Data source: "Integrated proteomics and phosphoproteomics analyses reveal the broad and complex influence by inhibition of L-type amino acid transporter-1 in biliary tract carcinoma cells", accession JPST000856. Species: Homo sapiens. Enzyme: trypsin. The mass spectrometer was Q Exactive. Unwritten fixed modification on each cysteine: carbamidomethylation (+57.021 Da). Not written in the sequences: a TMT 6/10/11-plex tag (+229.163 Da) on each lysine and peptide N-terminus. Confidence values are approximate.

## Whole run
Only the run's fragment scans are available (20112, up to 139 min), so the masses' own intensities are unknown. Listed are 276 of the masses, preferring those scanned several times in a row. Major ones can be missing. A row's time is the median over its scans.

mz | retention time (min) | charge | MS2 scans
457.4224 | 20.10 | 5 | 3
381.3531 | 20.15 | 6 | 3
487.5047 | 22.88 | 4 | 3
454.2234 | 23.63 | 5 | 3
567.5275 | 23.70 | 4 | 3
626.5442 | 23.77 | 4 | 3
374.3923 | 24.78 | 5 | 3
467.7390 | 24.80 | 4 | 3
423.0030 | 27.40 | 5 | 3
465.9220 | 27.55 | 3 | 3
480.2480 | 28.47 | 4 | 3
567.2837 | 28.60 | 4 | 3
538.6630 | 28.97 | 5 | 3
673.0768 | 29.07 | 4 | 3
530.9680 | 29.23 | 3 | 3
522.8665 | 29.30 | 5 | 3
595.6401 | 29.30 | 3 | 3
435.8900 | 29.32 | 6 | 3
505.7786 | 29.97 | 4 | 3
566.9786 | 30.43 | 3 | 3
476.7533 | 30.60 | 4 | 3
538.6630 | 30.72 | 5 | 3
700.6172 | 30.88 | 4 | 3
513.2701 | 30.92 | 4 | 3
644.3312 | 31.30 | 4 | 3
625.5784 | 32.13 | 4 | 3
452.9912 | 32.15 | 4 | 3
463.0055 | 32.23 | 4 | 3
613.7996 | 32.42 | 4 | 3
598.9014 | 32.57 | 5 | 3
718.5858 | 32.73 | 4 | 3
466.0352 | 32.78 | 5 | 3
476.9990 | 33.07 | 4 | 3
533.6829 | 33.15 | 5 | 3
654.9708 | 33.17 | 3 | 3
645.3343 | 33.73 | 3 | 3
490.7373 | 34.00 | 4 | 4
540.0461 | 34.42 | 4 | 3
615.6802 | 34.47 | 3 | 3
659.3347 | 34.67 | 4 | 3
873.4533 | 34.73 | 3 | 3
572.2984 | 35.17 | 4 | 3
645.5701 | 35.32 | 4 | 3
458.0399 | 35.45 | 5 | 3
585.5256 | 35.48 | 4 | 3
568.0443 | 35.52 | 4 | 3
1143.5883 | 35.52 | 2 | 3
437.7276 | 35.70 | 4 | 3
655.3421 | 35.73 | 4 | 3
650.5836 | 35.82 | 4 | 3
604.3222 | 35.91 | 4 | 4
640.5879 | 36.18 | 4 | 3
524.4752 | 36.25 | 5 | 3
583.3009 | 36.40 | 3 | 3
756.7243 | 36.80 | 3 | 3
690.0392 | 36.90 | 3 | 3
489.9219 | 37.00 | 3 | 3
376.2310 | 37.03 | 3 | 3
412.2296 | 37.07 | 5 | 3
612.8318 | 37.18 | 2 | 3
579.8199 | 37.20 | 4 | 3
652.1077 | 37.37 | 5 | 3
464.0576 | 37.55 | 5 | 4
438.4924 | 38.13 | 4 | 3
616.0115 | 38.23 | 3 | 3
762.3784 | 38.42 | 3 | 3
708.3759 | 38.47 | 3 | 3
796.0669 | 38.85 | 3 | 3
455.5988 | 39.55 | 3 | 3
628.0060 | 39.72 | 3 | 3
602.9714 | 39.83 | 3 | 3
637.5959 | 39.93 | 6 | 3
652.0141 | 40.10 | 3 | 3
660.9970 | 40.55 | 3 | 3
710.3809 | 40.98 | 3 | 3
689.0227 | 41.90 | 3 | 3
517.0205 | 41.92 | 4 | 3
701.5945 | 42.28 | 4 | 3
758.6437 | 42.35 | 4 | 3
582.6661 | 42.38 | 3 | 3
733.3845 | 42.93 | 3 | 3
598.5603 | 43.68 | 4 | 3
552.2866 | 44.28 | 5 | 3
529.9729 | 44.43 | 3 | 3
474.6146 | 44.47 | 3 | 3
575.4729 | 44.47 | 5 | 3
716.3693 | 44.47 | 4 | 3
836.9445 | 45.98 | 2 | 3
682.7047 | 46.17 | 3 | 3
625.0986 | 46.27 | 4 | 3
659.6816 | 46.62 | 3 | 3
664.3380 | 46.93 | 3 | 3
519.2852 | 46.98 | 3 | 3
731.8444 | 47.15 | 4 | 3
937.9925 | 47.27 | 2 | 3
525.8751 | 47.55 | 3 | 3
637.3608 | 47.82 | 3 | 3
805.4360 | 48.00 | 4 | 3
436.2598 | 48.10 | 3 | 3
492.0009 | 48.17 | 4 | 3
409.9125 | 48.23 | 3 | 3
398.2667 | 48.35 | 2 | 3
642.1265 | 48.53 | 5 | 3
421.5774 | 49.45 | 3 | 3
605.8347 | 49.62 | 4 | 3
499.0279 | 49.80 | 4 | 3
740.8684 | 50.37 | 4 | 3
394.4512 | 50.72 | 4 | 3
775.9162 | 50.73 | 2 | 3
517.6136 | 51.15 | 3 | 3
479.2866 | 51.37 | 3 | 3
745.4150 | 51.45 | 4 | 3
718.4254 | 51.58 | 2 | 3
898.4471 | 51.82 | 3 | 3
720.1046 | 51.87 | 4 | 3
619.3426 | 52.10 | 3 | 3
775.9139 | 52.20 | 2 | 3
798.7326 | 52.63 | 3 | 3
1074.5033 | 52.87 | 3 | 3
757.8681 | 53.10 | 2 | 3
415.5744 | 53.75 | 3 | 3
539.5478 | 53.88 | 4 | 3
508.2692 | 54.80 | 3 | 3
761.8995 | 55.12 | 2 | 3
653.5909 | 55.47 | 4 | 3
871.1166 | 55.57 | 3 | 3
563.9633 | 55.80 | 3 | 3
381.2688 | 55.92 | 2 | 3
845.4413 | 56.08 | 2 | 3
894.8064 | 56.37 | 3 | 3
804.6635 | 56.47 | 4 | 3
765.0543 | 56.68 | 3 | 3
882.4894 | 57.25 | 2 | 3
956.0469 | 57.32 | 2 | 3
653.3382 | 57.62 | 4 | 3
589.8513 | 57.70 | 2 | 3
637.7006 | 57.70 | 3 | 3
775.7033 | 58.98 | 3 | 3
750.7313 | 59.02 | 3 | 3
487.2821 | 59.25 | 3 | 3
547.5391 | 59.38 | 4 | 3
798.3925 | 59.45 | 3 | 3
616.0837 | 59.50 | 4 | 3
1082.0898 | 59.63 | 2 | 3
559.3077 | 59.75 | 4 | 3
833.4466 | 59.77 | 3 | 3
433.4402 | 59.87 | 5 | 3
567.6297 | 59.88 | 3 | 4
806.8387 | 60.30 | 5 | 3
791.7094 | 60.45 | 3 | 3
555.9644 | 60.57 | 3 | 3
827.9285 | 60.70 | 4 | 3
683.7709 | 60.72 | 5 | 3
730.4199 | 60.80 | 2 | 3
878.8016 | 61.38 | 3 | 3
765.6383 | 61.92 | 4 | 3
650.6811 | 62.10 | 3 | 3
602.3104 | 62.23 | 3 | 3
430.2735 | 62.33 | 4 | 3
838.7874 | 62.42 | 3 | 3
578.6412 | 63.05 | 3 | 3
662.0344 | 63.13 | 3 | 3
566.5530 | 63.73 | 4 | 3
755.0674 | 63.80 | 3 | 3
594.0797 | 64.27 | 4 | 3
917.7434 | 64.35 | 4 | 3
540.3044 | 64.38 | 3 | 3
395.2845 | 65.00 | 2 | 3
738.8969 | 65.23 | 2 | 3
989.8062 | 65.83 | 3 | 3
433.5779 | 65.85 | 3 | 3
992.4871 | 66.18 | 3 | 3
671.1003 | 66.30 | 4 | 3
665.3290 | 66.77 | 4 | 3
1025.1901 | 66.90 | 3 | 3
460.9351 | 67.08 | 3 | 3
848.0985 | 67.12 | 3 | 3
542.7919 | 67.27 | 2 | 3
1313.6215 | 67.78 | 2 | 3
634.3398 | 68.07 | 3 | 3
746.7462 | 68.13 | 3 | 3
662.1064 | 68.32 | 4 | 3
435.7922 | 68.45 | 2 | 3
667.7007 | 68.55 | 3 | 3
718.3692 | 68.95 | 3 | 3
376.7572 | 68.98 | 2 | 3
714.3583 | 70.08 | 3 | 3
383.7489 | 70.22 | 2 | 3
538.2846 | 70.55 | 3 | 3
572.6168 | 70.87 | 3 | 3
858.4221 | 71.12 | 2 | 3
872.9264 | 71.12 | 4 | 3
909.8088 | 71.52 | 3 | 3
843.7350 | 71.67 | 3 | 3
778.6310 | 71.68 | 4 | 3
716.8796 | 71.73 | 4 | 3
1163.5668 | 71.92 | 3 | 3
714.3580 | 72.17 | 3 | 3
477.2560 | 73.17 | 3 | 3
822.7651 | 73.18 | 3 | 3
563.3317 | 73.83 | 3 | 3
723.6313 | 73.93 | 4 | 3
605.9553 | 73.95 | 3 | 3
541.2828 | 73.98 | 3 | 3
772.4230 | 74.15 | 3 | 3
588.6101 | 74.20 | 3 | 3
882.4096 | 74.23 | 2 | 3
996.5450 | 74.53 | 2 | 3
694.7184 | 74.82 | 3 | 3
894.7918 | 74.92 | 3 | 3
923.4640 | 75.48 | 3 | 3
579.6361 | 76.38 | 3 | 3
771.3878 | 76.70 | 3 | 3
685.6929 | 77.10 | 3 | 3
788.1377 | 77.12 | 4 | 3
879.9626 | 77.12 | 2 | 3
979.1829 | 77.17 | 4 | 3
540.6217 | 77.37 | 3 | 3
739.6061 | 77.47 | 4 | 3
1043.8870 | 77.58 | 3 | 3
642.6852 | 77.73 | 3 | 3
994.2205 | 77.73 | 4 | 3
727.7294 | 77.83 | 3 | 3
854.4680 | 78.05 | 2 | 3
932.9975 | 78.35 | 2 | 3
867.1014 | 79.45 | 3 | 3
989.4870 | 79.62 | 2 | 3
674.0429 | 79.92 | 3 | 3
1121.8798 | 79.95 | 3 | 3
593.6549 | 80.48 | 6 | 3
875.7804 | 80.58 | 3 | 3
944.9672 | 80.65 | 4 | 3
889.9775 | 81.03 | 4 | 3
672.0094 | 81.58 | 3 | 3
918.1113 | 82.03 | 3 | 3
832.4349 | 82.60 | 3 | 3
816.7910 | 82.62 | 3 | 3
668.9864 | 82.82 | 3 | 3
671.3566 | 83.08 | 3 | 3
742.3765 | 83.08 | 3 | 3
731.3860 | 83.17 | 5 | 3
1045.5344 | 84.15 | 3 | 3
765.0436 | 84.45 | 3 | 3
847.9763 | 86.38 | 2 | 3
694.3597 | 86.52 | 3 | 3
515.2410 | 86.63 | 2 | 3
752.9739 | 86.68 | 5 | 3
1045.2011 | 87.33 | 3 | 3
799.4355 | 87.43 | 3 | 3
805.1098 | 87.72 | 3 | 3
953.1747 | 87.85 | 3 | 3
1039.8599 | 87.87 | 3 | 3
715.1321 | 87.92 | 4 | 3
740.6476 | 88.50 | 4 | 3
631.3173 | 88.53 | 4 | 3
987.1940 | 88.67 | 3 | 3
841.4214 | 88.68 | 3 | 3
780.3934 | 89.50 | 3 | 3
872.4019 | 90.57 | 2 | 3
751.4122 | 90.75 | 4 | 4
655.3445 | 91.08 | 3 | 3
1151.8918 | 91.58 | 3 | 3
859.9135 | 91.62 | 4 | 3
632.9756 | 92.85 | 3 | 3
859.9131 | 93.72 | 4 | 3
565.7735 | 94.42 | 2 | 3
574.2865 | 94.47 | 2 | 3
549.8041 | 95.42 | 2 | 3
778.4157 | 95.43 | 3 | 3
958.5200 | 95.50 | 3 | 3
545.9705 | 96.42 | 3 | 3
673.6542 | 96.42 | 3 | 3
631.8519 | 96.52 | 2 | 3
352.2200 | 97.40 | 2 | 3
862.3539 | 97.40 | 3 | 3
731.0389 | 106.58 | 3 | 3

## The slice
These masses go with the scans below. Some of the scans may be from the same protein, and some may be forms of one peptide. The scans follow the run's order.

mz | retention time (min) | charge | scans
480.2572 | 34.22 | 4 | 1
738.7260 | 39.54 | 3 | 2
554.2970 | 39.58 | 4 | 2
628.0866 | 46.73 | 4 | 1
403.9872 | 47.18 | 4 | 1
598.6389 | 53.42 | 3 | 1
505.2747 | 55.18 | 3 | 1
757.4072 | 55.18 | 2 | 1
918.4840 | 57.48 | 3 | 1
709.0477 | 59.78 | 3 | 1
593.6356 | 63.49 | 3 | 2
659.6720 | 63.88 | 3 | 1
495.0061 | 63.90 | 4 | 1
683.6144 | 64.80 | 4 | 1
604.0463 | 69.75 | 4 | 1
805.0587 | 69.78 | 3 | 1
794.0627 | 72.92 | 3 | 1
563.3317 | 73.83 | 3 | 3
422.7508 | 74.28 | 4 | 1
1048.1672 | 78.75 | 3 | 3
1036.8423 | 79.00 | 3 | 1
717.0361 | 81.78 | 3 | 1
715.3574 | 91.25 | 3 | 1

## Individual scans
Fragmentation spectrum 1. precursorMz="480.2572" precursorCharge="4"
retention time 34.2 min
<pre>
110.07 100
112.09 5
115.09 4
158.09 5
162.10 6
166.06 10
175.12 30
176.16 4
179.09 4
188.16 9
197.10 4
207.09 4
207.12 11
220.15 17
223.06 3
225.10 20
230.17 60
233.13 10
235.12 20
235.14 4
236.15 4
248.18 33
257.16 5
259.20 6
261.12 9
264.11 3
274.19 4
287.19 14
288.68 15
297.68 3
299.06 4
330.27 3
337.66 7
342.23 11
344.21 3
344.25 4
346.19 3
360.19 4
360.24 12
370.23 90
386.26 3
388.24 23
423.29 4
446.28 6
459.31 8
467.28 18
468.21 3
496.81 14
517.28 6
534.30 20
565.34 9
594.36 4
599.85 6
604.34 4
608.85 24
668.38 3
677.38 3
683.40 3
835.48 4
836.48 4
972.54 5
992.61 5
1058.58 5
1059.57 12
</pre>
Candidate peptides: {"GT[Phospho]PHSHTKPYVR": 0.98}
Fragment matches: {"y1": 175.12, "y2": 274.19, "y4": 534.30, "y5^2": 446.28, "y6": 992.61, "y6^2": 496.81, "y7^2": 565.34, "y8^2": 608.85, "y9^2": 677.38, "b1": 287.19, "b2": 468.21, "y1-NH3": 158.09, "y2-NH3": 257.16, "y4-NH3": 517.28, "y8-H2O^2": 599.85, "y9-H2O^2": 668.38, "b2-H3PO4": 370.23, "b3-H3PO4": 467.28, "b4-H3PO4": 604.34, "b5-H3PO4^2": 346.19, "a1": 259.20, "int(HS-CO)": 197.10, "int(HS-H2O)": 207.09, "int(PH-CO)": 207.12, "int(HS)": 225.10, "int(PY-CO)": 233.13, "int(PH)": 235.12, "int(PY)": 261.12, "int(PYV)": 360.19, "int(TK)": 459.31, "int(SHTK)": 683.40, "imm(H)": 110.07, "imm(R-NH3)": 112.09, "whole tag": 230.17}

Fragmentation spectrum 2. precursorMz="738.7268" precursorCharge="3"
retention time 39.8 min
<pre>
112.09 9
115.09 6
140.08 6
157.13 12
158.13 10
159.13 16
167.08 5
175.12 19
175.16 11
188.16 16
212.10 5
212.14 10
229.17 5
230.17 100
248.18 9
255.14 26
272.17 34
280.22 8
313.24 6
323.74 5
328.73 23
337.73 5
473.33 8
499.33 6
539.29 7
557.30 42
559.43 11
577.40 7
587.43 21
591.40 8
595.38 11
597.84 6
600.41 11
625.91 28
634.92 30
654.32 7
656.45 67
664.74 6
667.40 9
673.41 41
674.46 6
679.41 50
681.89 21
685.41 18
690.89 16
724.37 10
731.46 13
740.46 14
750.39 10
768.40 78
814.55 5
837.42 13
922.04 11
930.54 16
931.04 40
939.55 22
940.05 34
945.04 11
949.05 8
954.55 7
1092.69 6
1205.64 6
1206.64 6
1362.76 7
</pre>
Candidate peptides: {"KS[Phospho]PAKS[Phospho]PNPSTPR": 0.98}
Fragment matches: {"y1": 175.12, "y2": 272.17, "y5": 557.30, "y7": 768.40, "b1": 587.43, "y2-NH3": 255.14, "y5-H2O": 539.29, "y6-NH3": 654.32, "y7-H2O": 750.39, "y8-H3PO4": 837.42, "y9-H3PO4^2": 597.84, "y11-H3PO4": 1362.76, "y11-H3PO4^2": 681.89, "b2-H3PO4": 656.45, "b2-H3PO4^2": 328.73, "b5-H3PO4^2": 591.40, "a1": 559.43, "imm(R-NH3)": 112.09, "whole tag": 230.17}

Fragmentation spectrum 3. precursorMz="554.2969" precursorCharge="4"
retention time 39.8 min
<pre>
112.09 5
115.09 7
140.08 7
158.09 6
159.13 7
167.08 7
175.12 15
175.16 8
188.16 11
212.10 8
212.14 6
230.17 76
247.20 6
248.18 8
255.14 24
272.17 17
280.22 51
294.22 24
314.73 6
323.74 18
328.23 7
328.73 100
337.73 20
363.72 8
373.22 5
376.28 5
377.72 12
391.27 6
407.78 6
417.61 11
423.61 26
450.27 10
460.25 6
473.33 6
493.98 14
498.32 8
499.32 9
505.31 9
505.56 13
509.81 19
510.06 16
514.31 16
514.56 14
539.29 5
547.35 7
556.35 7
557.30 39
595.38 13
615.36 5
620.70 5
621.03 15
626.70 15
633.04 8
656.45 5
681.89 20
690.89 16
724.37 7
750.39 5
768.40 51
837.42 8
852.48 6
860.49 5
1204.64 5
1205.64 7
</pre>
Same neutral mass as scan 2, at another charge and at about the same time. Recurring here: scan 2's y1, y2, y5 and y7.
Candidate peptides: {"KS[Phospho]PAKS[Phospho]PNPSTPR": 0.99}
Fragment matches: {"y1": 175.12, "y2": 272.17, "y3": 373.22, "y4": 460.25, "y5": 557.30, "y7": 768.40, "b1^2": 294.22, "b2^2": 377.72, "y1-NH3": 158.09, "y2-NH3": 255.14, "y5-H2O": 539.29, "y7-H2O": 750.39, "y8-H3PO4": 837.42, "y11-H3PO4^2": 681.89, "b2-H3PO4": 656.45, "b2-H3PO4^2": 328.73, "imm(R-NH3)": 112.09, "whole tag": 230.17}

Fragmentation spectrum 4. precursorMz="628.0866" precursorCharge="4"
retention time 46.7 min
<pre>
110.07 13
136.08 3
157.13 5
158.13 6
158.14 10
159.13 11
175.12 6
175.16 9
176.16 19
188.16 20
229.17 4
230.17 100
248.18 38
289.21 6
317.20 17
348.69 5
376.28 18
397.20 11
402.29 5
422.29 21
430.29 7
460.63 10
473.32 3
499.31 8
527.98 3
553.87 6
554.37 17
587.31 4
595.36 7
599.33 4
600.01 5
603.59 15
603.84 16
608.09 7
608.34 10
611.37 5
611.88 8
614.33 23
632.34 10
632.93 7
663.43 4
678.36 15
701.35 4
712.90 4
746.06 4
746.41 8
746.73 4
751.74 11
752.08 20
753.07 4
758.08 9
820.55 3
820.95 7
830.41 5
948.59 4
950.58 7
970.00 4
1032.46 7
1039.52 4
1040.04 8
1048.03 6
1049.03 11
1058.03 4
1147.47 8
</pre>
Candidate peptides: {"SLSDS[Phospho]ESDDSKSKK": 0.60, "SLSDSES[Phospho]DDSKSKK": 0.20, "SLS[Phospho]DSESDDSKSKK": 0.20}
The fragments leave the site open.
Fragment matches for the leading candidate: {"y1": 376.28, "y5^2": 632.93, "y5^3": 422.29, "y6^3": 460.63, "y8^3": 527.98, "b1": 317.20, "b2": 430.29, "b4": 632.34, "b3-H2O": 499.31, "b4-H2O": 614.33, "b6-H3PO4": 830.41, "b8-H3PO4": 1032.46, "a1": 289.21, "a2": 402.29, "parent-H3PO4^4": 603.59, "whole tag": 230.17, "parent-H3PO4^4 isotope": 603.84}

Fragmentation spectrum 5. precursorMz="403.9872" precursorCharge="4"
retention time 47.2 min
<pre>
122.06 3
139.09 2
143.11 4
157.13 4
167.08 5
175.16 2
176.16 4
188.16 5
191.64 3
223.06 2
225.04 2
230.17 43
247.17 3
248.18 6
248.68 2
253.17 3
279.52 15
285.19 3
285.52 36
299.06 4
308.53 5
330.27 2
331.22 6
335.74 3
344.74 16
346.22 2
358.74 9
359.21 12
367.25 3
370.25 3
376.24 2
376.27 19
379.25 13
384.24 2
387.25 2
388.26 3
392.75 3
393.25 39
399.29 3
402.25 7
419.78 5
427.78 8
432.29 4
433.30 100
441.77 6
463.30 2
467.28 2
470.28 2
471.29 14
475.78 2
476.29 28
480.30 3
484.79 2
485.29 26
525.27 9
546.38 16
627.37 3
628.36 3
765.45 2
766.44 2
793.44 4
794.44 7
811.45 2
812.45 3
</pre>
Candidate peptides: {"EKS[Phospho]PSLGK": 0.95}
Fragment matches: {"y1": 376.27, "y2": 433.30, "y3": 546.38, "b1": 359.21, "b2^2": 358.74, "b3-H3PO4^2": 393.25, "b4-H3PO4^2": 441.77, "b5-H3PO4^2": 485.29, "b5-H2O^2": 525.27, "a1": 331.22, "whole tag": 230.17}

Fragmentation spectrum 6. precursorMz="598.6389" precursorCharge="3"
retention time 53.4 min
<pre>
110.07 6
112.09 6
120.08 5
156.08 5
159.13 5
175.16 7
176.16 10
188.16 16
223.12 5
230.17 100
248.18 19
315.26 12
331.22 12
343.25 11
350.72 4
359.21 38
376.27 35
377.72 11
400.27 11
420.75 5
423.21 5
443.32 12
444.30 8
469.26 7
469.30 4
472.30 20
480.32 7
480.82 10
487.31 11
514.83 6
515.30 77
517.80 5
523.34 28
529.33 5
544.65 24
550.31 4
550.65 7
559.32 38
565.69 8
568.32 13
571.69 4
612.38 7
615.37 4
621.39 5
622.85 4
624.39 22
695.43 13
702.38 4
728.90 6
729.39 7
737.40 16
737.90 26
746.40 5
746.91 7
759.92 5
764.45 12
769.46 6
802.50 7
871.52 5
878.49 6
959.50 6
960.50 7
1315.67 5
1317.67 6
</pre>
Candidate peptides: {"LGDM[Oxidation]RNS[Phospho]ATFK": 0.99}
Fragment matches: {"y1": 376.27, "y2": 523.34, "y3": 624.39, "y4": 695.43, "b1": 343.25, "b2": 400.27, "b3": 515.30, "y5-H3PO4": 764.45, "y6-H3PO4": 878.49, "y7-H3PO4^2": 517.80, "a1": 315.26, "a3": 487.31, "imm(R-NH3)": 112.09, "imm(F)": 120.08, "whole tag": 230.17}

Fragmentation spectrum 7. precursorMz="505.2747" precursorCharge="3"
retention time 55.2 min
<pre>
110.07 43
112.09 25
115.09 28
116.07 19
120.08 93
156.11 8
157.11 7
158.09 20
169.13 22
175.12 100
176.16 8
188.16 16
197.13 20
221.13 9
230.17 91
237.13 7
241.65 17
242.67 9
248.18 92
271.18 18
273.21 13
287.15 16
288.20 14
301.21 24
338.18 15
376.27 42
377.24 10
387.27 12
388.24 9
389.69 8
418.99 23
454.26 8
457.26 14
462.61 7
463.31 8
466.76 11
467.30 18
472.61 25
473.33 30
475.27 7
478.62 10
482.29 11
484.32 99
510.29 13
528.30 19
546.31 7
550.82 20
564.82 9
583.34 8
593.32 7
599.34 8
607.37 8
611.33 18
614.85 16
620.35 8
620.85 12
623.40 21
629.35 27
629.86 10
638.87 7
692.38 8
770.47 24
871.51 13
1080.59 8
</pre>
Candidate peptides: {"ASSAT[Phospho]FRPVIR": 0.65, "ASS[Phospho]ATFRPVIR": 0.30}
The fragments leave the site open.
Fragment matches for the leading candidate: {"y1": 175.12, "y2": 288.20, "y3": 387.27, "y4": 484.32, "y4^2": 242.67, "b1": 301.21, "b2": 388.24, "b3": 475.27, "b4": 546.31, "y1-H2O": 157.11, "y1-NH3": 158.09, "y2-NH3": 271.18, "y4-NH3": 467.30, "y5-NH3": 623.40, "y6-NH3": 770.47, "b3-H2O": 457.26, "b4-H2O": 528.30, "b5-H3PO4": 629.35, "b7-H3PO4^2": 466.76, "b9-H3PO4^2": 564.82, "a1": 273.21, "parent-H3PO4^3": 472.61, "int(PV-CO)": 169.13, "int(PV)": 197.13, "imm(R-NH3)": 112.09, "imm(F)": 120.08, "whole tag": 230.17}

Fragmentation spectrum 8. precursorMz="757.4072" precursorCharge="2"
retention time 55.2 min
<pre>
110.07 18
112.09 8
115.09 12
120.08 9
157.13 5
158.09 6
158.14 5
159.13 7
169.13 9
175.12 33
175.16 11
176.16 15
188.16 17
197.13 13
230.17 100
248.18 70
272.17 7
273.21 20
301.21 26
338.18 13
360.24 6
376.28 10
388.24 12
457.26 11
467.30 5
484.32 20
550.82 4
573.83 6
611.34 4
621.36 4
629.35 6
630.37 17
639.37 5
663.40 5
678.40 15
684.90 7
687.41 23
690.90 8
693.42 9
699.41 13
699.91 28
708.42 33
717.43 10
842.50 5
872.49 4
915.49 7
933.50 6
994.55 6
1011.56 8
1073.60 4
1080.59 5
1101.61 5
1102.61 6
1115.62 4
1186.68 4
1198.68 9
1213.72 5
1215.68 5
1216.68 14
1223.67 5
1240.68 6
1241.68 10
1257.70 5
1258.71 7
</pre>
Candidate peptides: {"ASSAT[Phospho]FRPVIR": 0.55, "ASS[Phospho]ATFRPVIR": 0.45}
The fragments leave the site open.
Fragment matches for the leading candidate: {"y1": 175.12, "y4": 484.32, "b1": 301.21, "b2": 388.24, "y1-NH3": 158.09, "y4-NH3": 467.30, "y10-H3PO4": 1115.62, "b3-H2O": 457.26, "b5-H3PO4": 629.35, "b10-H3PO4^2": 621.36, "a1": 273.21, "a2": 360.24, "parent-H3PO4^2": 708.42, "imm(R-NH3)": 112.09, "imm(F)": 120.08, "whole tag": 230.17}

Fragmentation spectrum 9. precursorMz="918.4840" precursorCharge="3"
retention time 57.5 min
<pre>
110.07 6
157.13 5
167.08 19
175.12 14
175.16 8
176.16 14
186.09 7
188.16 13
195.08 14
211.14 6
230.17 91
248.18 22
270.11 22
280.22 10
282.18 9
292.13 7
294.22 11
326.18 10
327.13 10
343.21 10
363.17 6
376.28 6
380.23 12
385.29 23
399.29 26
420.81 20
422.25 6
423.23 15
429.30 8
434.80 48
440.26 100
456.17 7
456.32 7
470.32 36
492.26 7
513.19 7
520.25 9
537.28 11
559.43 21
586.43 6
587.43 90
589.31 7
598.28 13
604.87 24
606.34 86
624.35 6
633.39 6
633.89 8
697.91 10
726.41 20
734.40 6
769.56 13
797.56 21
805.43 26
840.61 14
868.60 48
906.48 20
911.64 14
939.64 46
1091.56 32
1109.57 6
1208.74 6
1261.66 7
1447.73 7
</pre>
Candidate peptides: {"KPLAAPGDGEGLGQTAQPS[Phospho]PPAR": 0.99}
Fragment matches: {"y1": 175.12, "y3": 343.21, "y4": 440.26, "b1": 587.43, "b1^2": 294.22, "b3": 797.56, "b3^2": 399.29, "b4": 868.60, "b4^2": 434.80, "b5": 939.64, "b5^2": 470.32, "b8": 1208.74, "b8^2": 604.87, "b9^2": 633.39, "b10^2": 697.91, "b11^2": 726.41, "y3-NH3": 326.18, "y4-H2O": 422.25, "y4-NH3": 423.23, "y6-H3PO4": 606.34, "y7-H3PO4": 734.40, "y8-H3PO4": 805.43, "y9-H3PO4": 906.48, "y11-H3PO4": 1091.56, "y13-H3PO4": 1261.66, "y15-H3PO4": 1447.73, "a1": 559.43, "a3": 769.56, "a4": 840.61, "a5": 911.64, "int(GQ)": 186.09, "int(PL)": 211.14, "int(PGD)": 270.11, "int(PLA)": 282.18, "int(PGDG)": 327.13, "int(PGDGE)": 456.17, "int(PGDGEG)": 513.19, "whole tag": 230.17, "b9^2 isotope": 633.89}

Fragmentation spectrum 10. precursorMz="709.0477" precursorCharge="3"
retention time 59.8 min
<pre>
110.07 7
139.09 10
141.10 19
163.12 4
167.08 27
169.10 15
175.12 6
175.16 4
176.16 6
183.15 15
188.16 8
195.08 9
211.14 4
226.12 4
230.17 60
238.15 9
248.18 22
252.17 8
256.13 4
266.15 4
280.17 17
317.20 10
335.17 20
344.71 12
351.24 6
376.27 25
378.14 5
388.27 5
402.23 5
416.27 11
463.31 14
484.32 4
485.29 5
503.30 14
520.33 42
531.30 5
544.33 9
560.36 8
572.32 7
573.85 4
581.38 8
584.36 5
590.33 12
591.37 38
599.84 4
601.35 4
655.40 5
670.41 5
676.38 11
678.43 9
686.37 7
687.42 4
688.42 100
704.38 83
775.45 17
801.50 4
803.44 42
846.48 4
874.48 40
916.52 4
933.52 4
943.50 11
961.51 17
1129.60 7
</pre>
Candidate peptides: {"SVSSNVASVS[Phospho]PIPAGSK": 0.99}
Fragment matches: {"y1": 376.27, "y2": 463.31, "y3": 520.33, "y4": 591.37, "y5": 688.42, "y5^2": 344.71, "y6": 801.50, "b1": 317.20, "b2": 416.27, "b3": 503.30, "b4": 590.33, "b5": 704.38, "b6": 803.44, "b7": 874.48, "b8": 961.51, "y5-H2O": 670.41, "b3-H2O": 485.29, "b4-H2O": 572.32, "b5-H2O": 686.37, "b8-H2O": 943.50, "b10-H3PO4": 1129.60, "a2": 388.27, "a6": 775.45, "a7": 846.48, "a8": 933.52, "parent-H3PO4^3": 676.38, "int(PA-CO)": 141.10, "int(PA)": 169.10, "int(PI-CO)": 183.15, "int(PI)": 211.14, "int(PAG)": 226.12, "int(S[Phospho]PI)": 378.14, "whole tag": 230.17}

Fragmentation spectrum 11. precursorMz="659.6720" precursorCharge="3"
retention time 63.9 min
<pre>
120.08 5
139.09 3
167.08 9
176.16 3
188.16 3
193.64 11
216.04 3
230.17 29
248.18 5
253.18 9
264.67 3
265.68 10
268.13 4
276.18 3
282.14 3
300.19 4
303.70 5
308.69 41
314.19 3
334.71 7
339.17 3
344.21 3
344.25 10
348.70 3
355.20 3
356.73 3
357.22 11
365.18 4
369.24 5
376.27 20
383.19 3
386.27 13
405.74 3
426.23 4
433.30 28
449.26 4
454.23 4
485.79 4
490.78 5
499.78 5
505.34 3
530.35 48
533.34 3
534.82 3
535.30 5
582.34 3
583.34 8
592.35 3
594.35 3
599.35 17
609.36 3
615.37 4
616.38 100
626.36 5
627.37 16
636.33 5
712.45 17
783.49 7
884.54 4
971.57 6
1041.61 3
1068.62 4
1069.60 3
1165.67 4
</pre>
Candidate peptides: {"RFT[Phospho]PPSTALS[Phospho]PGK": 0.99}
Fragment matches: {"y1": 376.27, "y2": 433.30, "y3": 530.35, "y3^2": 265.68, "b1": 386.27, "b1^2": 193.64, "b2": 533.34, "y4-H3PO4^2": 300.19, "y5-H3PO4": 712.45, "y5-H3PO4^2": 356.73, "y6-H3PO4": 783.49, "y7-H3PO4": 884.54, "y8-H3PO4": 971.57, "y9-H3PO4": 1068.62, "y9-H3PO4^2": 534.82, "y10-H3PO4": 1165.67, "y10-H3PO4^2": 583.34, "b3-H3PO4": 616.38, "b3-H3PO4^2": 308.69, "b4-H3PO4^2": 357.22, "b5-H3PO4^2": 405.74, "b6-H3PO4^2": 449.26, "b7-H3PO4^2": 499.78, "b8-H3PO4": 1069.60, "b8-H3PO4^2": 535.30, "a2": 505.34, "int(PPS)": 282.14, "int(PPST)": 383.19, "int(PPSTA)": 454.23, "imm(F)": 120.08, "whole tag": 230.17}

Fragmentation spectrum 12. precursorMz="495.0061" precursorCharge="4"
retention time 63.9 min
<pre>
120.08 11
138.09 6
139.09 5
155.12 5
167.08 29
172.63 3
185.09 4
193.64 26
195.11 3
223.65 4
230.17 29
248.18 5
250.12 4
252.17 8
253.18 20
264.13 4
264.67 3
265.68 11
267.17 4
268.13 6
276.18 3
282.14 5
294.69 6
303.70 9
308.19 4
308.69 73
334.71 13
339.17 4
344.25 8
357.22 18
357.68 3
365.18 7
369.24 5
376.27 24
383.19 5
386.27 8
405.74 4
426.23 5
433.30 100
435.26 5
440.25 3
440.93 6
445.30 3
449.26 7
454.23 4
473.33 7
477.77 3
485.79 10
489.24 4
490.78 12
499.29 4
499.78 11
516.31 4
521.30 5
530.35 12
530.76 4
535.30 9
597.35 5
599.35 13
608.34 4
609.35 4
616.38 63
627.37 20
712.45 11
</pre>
The same neutral mass as scan 11, in a different charge state and at about the same time. Shared peaks include scan 11's b1, b1^2, y1, y2, y3 and y3^2.
Candidate peptides: {"RFT[Phospho]PPSTALS[Phospho]PGK": 0.99}
Fragment matches: {"y1": 376.27, "y2": 433.30, "y3": 530.35, "y3^2": 265.68, "b1": 386.27, "b1^2": 193.64, "b2^2": 267.17, "b3^2": 357.68, "y5-H3PO4": 712.45, "b2-NH3": 516.31, "b3-H3PO4": 616.38, "b3-H3PO4^2": 308.69, "b4-H3PO4^2": 357.22, "b5-H3PO4^2": 405.74, "b6-H3PO4^2": 449.26, "b6-H2O^2": 489.24, "b7-H3PO4^2": 499.78, "b8-H3PO4^2": 535.30, "int(PS-H2O)": 167.08, "int(PS)": 185.09, "int(PP)": 195.11, "int(PPS-H2O)": 264.13, "int(PPS)": 282.14, "int(PPST)": 383.19, "int(PPSTA)": 454.23, "imm(F)": 120.08, "whole tag": 230.17}

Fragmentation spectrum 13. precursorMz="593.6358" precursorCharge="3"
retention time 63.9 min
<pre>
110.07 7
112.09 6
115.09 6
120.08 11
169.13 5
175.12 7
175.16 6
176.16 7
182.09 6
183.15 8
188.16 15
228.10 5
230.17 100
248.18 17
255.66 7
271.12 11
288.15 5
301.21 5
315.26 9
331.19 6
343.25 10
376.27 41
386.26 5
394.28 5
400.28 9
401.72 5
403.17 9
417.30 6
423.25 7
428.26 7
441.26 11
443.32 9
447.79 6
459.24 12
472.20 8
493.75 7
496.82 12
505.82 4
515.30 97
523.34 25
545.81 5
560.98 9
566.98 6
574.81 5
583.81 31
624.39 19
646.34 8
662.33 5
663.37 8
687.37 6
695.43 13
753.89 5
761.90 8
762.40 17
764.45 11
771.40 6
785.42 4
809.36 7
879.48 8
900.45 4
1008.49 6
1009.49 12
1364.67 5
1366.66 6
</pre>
Relative to scan 6, the neutral mass is about 15.01 Da lighter. The peaks in common include scan 6's b1, b2, b3, y1, y2, y3 and y4.
Candidate peptides: {"LGDMRN[Deamidated]S[Phospho]ATFK": 0.90}
Fragment matches: {"y1": 376.27, "y2": 523.34, "y3": 624.39, "y4": 695.43, "b1": 343.25, "b2": 400.28, "b3": 515.30, "b4": 646.34, "b5^2": 401.72, "b6^2": 459.24, "y5-H3PO4": 764.45, "y6-H3PO4": 879.48, "y8-H3PO4^2": 583.81, "b5-NH3": 785.42, "b6-NH3": 900.45, "b7-H3PO4^2": 493.75, "a1": 315.26, "parent-H3PO4^3": 560.98, "int(MR)": 288.15, "int(DMR)": 403.17, "imm(R-NH3)": 112.09, "imm(F)": 120.08, "whole tag": 230.17}

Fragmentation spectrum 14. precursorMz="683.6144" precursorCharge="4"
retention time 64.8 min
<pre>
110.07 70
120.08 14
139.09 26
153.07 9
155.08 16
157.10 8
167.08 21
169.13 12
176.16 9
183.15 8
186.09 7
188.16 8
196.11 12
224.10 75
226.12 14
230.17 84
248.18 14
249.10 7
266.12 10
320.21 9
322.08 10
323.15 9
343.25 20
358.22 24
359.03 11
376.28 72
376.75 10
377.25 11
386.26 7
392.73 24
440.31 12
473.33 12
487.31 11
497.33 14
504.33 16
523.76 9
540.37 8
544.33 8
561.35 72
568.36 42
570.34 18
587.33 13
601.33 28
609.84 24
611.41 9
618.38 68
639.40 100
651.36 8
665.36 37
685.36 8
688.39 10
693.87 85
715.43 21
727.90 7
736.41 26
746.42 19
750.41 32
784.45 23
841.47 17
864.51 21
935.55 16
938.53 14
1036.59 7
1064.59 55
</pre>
Candidate peptides: {"PLGAAPQAEHQGLPVPGS[Phospho]PGGQK": 0.99}
Fragment matches: {"y1": 376.28, "y2": 504.33, "y3": 561.35, "y4": 618.38, "y5": 715.43, "y5^2": 358.22, "b2": 440.31, "b3": 497.33, "b4": 568.36, "b5": 639.40, "b7": 864.51, "b8": 935.55, "b9": 1064.59, "b10^2": 601.33, "b11^2": 665.36, "b12^2": 693.87, "b13^2": 750.41, "y2-NH3": 487.31, "y3-NH3": 544.33, "y6-H3PO4": 784.45, "y6-H3PO4^2": 392.73, "y7-H3PO4": 841.47, "y8-H3PO4": 938.53, "b12-NH3^2": 685.36, "a4": 540.37, "a5": 611.41, "a9": 1036.59, "int(PG)": 155.08, "int(QG)": 186.09, "int(PQ)": 226.12, "int(HQ)": 266.12, "int(PGS[Phospho])": 322.08, "int(HQG)": 323.15, "imm(H)": 110.07, "whole tag": 230.17}

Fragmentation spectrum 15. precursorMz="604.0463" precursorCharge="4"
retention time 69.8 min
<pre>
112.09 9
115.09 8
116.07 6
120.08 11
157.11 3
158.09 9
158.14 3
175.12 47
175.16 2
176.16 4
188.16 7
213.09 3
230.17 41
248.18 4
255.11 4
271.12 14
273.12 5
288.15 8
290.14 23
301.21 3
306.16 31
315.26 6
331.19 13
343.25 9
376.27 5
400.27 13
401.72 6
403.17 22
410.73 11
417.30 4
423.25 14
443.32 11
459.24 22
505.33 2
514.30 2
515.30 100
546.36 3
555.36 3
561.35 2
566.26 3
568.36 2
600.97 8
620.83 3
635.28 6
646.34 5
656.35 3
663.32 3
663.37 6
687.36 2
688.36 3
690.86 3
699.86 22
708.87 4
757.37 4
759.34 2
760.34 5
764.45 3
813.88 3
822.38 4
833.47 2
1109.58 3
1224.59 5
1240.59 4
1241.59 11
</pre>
Candidate peptides: {"LGDMRNSATFKS[Phospho]FEDR with an M+1 precursor": 0.75, "LGDMRN[Deamidated]S[Phospho]ATFKSFEDR": 0.10, "LGDMRNSAT[Phospho]FKSFEDR with an M+1 precursor": 0.10}
Fragment matches for the leading candidate: {"y1": 175.12, "y2": 290.14, "y4": 566.26, "b1": 343.25, "b2": 400.27, "b3": 515.30, "b4": 646.34, "b5^2": 401.72, "y1-H2O": 157.11, "y1-NH3": 158.09, "y2-NH3": 273.12, "y5-H3PO4": 635.28, "y8-H3PO4^2": 620.83, "y9-H3PO4^2": 656.35, "y10-H3PO4^2": 699.86, "a1": 315.26, "int(MR)": 288.15, "int(DMR)": 403.17, "int(FK)": 505.33, "imm(R-NH3)": 112.09, "imm(F)": 120.08, "whole tag": 230.17}

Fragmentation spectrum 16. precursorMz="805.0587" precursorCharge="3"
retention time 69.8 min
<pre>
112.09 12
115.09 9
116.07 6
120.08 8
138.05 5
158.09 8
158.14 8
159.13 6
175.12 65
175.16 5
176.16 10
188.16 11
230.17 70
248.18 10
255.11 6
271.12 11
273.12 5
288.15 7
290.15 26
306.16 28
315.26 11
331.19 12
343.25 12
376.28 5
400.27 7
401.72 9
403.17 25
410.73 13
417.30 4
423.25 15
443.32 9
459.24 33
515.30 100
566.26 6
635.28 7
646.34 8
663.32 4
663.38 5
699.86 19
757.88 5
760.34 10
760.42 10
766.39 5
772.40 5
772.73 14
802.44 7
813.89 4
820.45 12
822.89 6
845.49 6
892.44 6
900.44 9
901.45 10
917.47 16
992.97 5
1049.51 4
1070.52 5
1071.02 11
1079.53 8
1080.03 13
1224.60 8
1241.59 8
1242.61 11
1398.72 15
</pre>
Against scan 13, this peptide measures about 634.27 Da heavier. Shared peaks include scan 13's b1, b2, b3, b4, b5^2 and b6^2.
Candidate peptides: {"LGDMRN[Deamidated]S[Phospho]ATFKSFEDR": 0.90}
Fragment matches: {"y1": 175.12, "y2": 290.15, "y4": 566.26, "b1": 343.25, "b2": 400.27, "b3": 515.30, "b4": 646.34, "b5": 802.44, "b5^2": 401.72, "b6": 917.47, "b6^2": 459.24, "y1-NH3": 158.09, "y2-NH3": 273.12, "y5-H2O": 635.28, "y10-H3PO4": 1398.72, "y10-H3PO4^2": 699.86, "b6-NH3": 900.44, "a1": 315.26, "parent-H3PO4^3": 772.40, "int(MR)": 288.15, "int(DMR)": 403.17, "imm(R-NH3)": 112.09, "imm(F)": 120.08, "whole tag": 230.17, "parent-H3PO4^3 isotope": 772.73, "b6-NH3 isotope": 901.45}

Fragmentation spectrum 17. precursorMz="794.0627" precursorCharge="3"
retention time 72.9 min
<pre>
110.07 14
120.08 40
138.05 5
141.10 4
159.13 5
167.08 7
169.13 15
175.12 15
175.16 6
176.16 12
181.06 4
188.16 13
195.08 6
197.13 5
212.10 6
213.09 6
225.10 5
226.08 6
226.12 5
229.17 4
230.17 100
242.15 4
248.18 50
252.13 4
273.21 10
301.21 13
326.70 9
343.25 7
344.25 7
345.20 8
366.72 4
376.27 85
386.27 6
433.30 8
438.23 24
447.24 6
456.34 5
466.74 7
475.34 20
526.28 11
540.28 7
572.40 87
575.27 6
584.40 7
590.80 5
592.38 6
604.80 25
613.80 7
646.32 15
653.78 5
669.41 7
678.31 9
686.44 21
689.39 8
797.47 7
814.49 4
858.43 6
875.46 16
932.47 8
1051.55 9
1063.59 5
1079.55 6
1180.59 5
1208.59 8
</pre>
Candidate peptides: {"RSFS[Phospho]ADGFEM[Oxidation]LQNPVK": 0.70, "RS[Phospho]FSADGFEM[Oxidation]LQNPVK": 0.30}
The fragments leave the site open.
Fragment matches for the leading candidate: {"y1": 376.27, "y2": 475.34, "y3": 572.40, "y4": 686.44, "y5": 814.49, "b1": 386.27, "b9^2": 653.78, "y4-NH3": 669.41, "y5-NH3": 797.47, "b4-H3PO4": 689.39, "b4-H3PO4^2": 345.20, "b6-H3PO4": 875.46, "b6-H3PO4^2": 438.23, "b7-H3PO4": 932.47, "b7-H3PO4^2": 466.74, "b8-H3PO4": 1079.55, "b8-H3PO4^2": 540.28, "b9-H3PO4": 1208.59, "b9-H3PO4^2": 604.80, "b10-H3PO4^2": 678.31, "a3": 592.38, "int(PV-CO)": 169.13, "int(PV)": 197.13, "int(NP)": 212.10, "int(LQ)": 242.15, "imm(F)": 120.08, "whole tag": 230.17}

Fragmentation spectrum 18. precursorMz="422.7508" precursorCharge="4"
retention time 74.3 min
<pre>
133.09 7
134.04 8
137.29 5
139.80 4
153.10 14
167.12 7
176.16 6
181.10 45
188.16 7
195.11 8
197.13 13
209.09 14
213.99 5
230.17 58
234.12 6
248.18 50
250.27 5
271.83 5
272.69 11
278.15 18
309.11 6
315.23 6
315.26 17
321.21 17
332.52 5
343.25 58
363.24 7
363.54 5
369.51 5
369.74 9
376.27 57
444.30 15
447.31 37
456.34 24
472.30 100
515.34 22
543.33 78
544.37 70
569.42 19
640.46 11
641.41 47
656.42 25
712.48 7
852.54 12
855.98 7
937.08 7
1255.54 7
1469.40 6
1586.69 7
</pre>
Candidate peptides: {"LEAIIT[Phospho]PPPAK": 0.99}
Fragment matches: {"y1": 376.27, "y2": 447.31, "y3": 544.37, "y3^2": 272.69, "y4": 641.41, "y4^2": 321.21, "y5^2": 369.74, "b1": 343.25, "b2": 472.30, "b3": 543.33, "b4": 656.42, "b6-H3PO4": 852.54, "a1": 315.26, "a2": 444.30, "a3": 515.34, "int(PP-CO)": 167.12, "int(PP)": 195.11, "whole tag": 230.17}

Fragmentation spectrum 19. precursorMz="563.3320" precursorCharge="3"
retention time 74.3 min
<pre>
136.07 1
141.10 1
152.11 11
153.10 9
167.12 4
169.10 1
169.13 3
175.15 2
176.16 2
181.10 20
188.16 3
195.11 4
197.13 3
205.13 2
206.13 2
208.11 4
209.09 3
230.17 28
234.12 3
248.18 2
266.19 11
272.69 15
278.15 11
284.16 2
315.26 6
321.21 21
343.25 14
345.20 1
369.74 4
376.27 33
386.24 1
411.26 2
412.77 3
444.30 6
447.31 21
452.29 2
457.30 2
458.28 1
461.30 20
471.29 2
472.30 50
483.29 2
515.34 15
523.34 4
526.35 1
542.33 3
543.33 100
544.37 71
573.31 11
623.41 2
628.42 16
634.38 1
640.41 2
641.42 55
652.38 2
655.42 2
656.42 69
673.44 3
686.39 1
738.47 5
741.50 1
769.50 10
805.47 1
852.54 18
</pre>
The same neutral mass as scan 18, at another charge and at about the same time. Recurring here: that scan's b4, y1, y2, y3, y3^2, y4, y4^2 and y5^2.
Candidate peptides: {"LEAIIT[Phospho]PPPAK": 0.99}
Fragment matches: {"y1": 376.27, "y2": 447.31, "y3": 544.37, "y3^2": 272.69, "y4": 641.42, "y4^2": 321.21, "y5": 738.47, "y5^2": 369.74, "b1": 343.25, "b2": 472.30, "b3": 543.33, "b4": 656.42, "b5": 769.50, "y3-H2O": 526.35, "y4-H2O": 623.41, "y6-H3PO4^2": 411.26, "b6-H3PO4": 852.54, "a1": 315.26, "a2": 444.30, "a3": 515.34, "a4": 628.42, "a5": 741.50, "int(PA-CO)": 141.10, "int(PP-CO)": 167.12, "int(PA)": 169.10, "int(PP)": 195.11, "whole tag": 230.17}

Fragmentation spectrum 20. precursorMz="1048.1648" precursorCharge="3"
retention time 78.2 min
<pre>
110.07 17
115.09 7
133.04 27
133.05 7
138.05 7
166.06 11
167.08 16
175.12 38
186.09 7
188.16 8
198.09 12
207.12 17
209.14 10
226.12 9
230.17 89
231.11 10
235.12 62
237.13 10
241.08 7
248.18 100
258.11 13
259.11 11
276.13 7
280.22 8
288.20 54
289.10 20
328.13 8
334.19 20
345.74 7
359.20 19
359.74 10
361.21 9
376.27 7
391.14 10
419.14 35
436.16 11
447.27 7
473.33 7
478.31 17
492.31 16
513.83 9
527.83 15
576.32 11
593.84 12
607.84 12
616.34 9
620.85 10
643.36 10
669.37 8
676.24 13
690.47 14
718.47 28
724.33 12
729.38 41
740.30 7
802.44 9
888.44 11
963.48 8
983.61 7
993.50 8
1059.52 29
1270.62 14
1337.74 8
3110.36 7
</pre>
Candidate peptides: {"MKPPAACAGDMADAAS[Phospho]PCSVVNDLR": 0.90}
Fragment matches: {"y1": 175.12, "y2": 288.20, "y5": 616.34, "y7": 802.44, "y9": 1059.52, "b1": 361.21, "b2": 718.47, "b2^2": 359.74, "b5": 983.61, "b5^2": 492.31, "b6^2": 527.83, "b7^2": 607.84, "b8^2": 643.36, "b10^2": 729.38, "y12-H3PO4": 1270.62, "a2": 690.47, "int(ADA)": 258.11, "int(CAG)": 289.10, "imm(C(cam))": 133.04, "whole tag": 230.17}

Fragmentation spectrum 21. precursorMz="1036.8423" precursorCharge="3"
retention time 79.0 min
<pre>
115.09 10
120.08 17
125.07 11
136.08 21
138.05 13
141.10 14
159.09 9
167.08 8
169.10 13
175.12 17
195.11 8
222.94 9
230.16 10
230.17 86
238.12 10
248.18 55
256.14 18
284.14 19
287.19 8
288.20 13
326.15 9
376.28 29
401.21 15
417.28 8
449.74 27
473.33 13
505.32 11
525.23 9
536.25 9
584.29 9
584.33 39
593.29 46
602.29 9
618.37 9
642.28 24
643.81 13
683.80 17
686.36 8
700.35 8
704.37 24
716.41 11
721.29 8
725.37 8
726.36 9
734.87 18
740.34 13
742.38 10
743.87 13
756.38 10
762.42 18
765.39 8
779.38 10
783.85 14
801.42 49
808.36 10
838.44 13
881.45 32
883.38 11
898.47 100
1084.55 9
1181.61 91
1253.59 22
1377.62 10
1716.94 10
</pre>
Candidate peptides: {"RES[Phospho]GSGPSTDTLSAASLPWPPGSSQLGR with an M+1 precursor": 0.65, "RESGS[Phospho]GPSTDTLSAASLPWPPGSSQLGR with an M+1 precursor": 0.20, "something else": 0.15}
The fragments leave the site open.
Fragment matches for the leading candidate: {"y1": 175.12, "y7": 704.37, "y8": 801.42, "y8^2": 401.21, "y9": 898.47, "y9^2": 449.74, "y10": 1084.55, "y11": 1181.61, "b6": 883.38, "b10^2": 642.28, "y7-H2O": 686.36, "y9-NH3": 881.45, "b3-H3PO4": 584.33, "b5-H2O": 808.36, "b8-H2O^2": 525.23, "b10-H3PO4^2": 593.29, "b11-H3PO4^2": 643.81, "b11-H2O^2": 683.80, "b12-H3PO4^2": 700.35, "b12-H2O^2": 740.34, "b13-H3PO4^2": 743.87, "b13-H2O^2": 783.85, "int(PP)": 195.11, "int(PW-CO)": 256.14, "int(PW)": 284.14, "imm(W)": 159.09, "whole tag": 230.17}

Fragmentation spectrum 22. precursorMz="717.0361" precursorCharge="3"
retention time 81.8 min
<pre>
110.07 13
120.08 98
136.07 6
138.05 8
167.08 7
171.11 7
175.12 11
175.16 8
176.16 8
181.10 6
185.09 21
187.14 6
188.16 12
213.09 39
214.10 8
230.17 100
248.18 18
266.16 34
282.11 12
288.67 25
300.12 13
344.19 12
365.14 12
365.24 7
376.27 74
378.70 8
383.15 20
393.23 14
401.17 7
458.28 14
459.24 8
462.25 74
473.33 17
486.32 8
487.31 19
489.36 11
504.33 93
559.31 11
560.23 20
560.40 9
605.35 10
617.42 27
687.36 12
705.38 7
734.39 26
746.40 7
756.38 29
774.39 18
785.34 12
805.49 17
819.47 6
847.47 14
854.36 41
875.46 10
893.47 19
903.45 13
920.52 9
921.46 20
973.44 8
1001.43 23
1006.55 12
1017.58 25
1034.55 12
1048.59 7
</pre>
Candidate peptides: {"YS[Phospho]PQSFLPDSTIQK": 0.99}
Fragment matches: {"y1": 376.27, "y2": 504.33, "y3": 617.42, "y5": 805.49, "y6": 920.52, "y7": 1017.58, "b1": 393.23, "b2": 560.23, "b4": 785.34, "y2-H2O": 486.32, "y2-NH3": 487.31, "b2-H3PO4": 462.25, "b3-H3PO4": 559.31, "b4-H3PO4": 687.36, "b5-H3PO4": 774.39, "b5-H2O": 854.36, "b6-H3PO4": 921.46, "b6-H2O": 1001.43, "b7-H3PO4": 1034.55, "a1": 365.24, "int(PD-CO)": 185.09, "int(PD)": 213.09, "int(PDS-H2O)": 282.11, "int(PDS)": 300.12, "int(PDST)": 401.17, "imm(F)": 120.08, "imm(Y)": 136.07, "whole tag": 230.17}

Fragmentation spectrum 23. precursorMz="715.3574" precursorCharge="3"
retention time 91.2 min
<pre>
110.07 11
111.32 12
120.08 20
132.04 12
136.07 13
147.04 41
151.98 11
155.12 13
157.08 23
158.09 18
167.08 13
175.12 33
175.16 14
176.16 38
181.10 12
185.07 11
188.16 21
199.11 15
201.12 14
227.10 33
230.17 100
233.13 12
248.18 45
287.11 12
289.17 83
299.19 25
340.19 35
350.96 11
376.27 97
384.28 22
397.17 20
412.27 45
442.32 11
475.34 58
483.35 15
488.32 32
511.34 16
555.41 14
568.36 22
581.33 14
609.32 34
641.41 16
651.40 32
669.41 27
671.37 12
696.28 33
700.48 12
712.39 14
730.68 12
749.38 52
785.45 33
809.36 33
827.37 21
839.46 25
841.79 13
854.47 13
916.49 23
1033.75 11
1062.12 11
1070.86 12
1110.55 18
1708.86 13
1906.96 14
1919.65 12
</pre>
Candidate peptides: no reliable match

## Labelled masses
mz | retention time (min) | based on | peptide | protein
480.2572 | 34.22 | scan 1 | GT[Phospho]PHSHTKPYVR | RPL18
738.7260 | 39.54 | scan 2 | KS[Phospho]PAKS[Phospho]PNPSTPR | RSL1D1
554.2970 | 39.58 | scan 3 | KS[Phospho]PAKS[Phospho]PNPSTPR | RSL1D1
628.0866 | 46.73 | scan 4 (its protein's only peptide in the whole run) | SLSDS[Phospho]ESDDSKSKK (site uncertain) | CBX3 (rests on one peptide)
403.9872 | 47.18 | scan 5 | EKS[Phospho]PSLGK | RSL1D1
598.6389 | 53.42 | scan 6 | LGDM[Oxidation]RNS[Phospho]ATFK | TPD52L2
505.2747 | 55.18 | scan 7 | ASSAT[Phospho]FRPVIR (site uncertain) | CEP170B
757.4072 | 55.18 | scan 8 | ASSAT[Phospho]FRPVIR (site uncertain) | CEP170B
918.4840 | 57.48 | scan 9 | KPLAAPGDGEGLGQTAQPS[Phospho]PPAR | CEP170B
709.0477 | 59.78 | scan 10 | SVSSNVASVS[Phospho]PIPAGSK | DYNC1LI1
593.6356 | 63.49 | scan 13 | LGDMRN[Deamidated]S[Phospho]ATFK | TPD52L2
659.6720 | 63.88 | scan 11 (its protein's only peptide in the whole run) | RFT[Phospho]PPSTALS[Phospho]PGK | RUNX1 (rests on one peptide)
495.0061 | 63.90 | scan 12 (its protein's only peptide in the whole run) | RFT[Phospho]PPSTALS[Phospho]PGK | RUNX1 (rests on one peptide)
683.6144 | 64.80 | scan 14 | PLGAAPQAEHQGLPVPGS[Phospho]PGGQK | CEP170B
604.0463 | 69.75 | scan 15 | LGDMRNSATFKS[Phospho]FEDR with an M+1 precursor (modification uncertain) | TPD52L2
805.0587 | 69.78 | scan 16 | LGDMRN[Deamidated]S[Phospho]ATFKSFEDR | TPD52L2
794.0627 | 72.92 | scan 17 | RSFS[Phospho]ADGFEM[Oxidation]LQNPVK (site uncertain) | RESF1
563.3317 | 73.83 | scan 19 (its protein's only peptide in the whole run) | LEAIIT[Phospho]PPPAK | MACROH2A1 (rests on one peptide)
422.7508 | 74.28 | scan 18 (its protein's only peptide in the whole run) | LEAIIT[Phospho]PPPAK | MACROH2A1 (rests on one peptide)
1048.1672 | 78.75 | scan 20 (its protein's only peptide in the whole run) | MKPPAACAGDMADAAS[Phospho]PCSVVNDLR | THOP1 (rests on one peptide)
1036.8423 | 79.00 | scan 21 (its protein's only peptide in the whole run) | RES[Phospho]GSGPSTDTLSAASLPWPPGSSQLGR with an M+1 precursor (site uncertain) | KSR1 (rests on one peptide)
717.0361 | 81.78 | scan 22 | YS[Phospho]PQSFLPDSTIQK | RESF1
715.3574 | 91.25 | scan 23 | no label | -

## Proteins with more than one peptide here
- Scans 2, 3 and 5: 2 peptides of Ribosomal L1 domain-containing protein 1 (RSL1D1, O76021). These scans cover residues 391-403 and 441-448 of its 490 residues.
- Scans 6, 13, 15 and 16: 2 peptides of Tumor protein D54 (TPD52L2, O43399). These scans cover residues 155-170 of its 206 residues.
- Scans 7, 8, 9 and 14: 3 peptides of Centrosomal protein of 170 kDa protein B (CEP170B, Q9Y4F5). These scans cover residues 603-613, 638-660 and 811-833 of its 1589 residues.
- Scans 17 and 22: 2 peptides of Retroelement silencing factor 1 (RESF1, Q9HCM1). These scans cover residues 220-233 and 1705-1720 of its 1747 residues.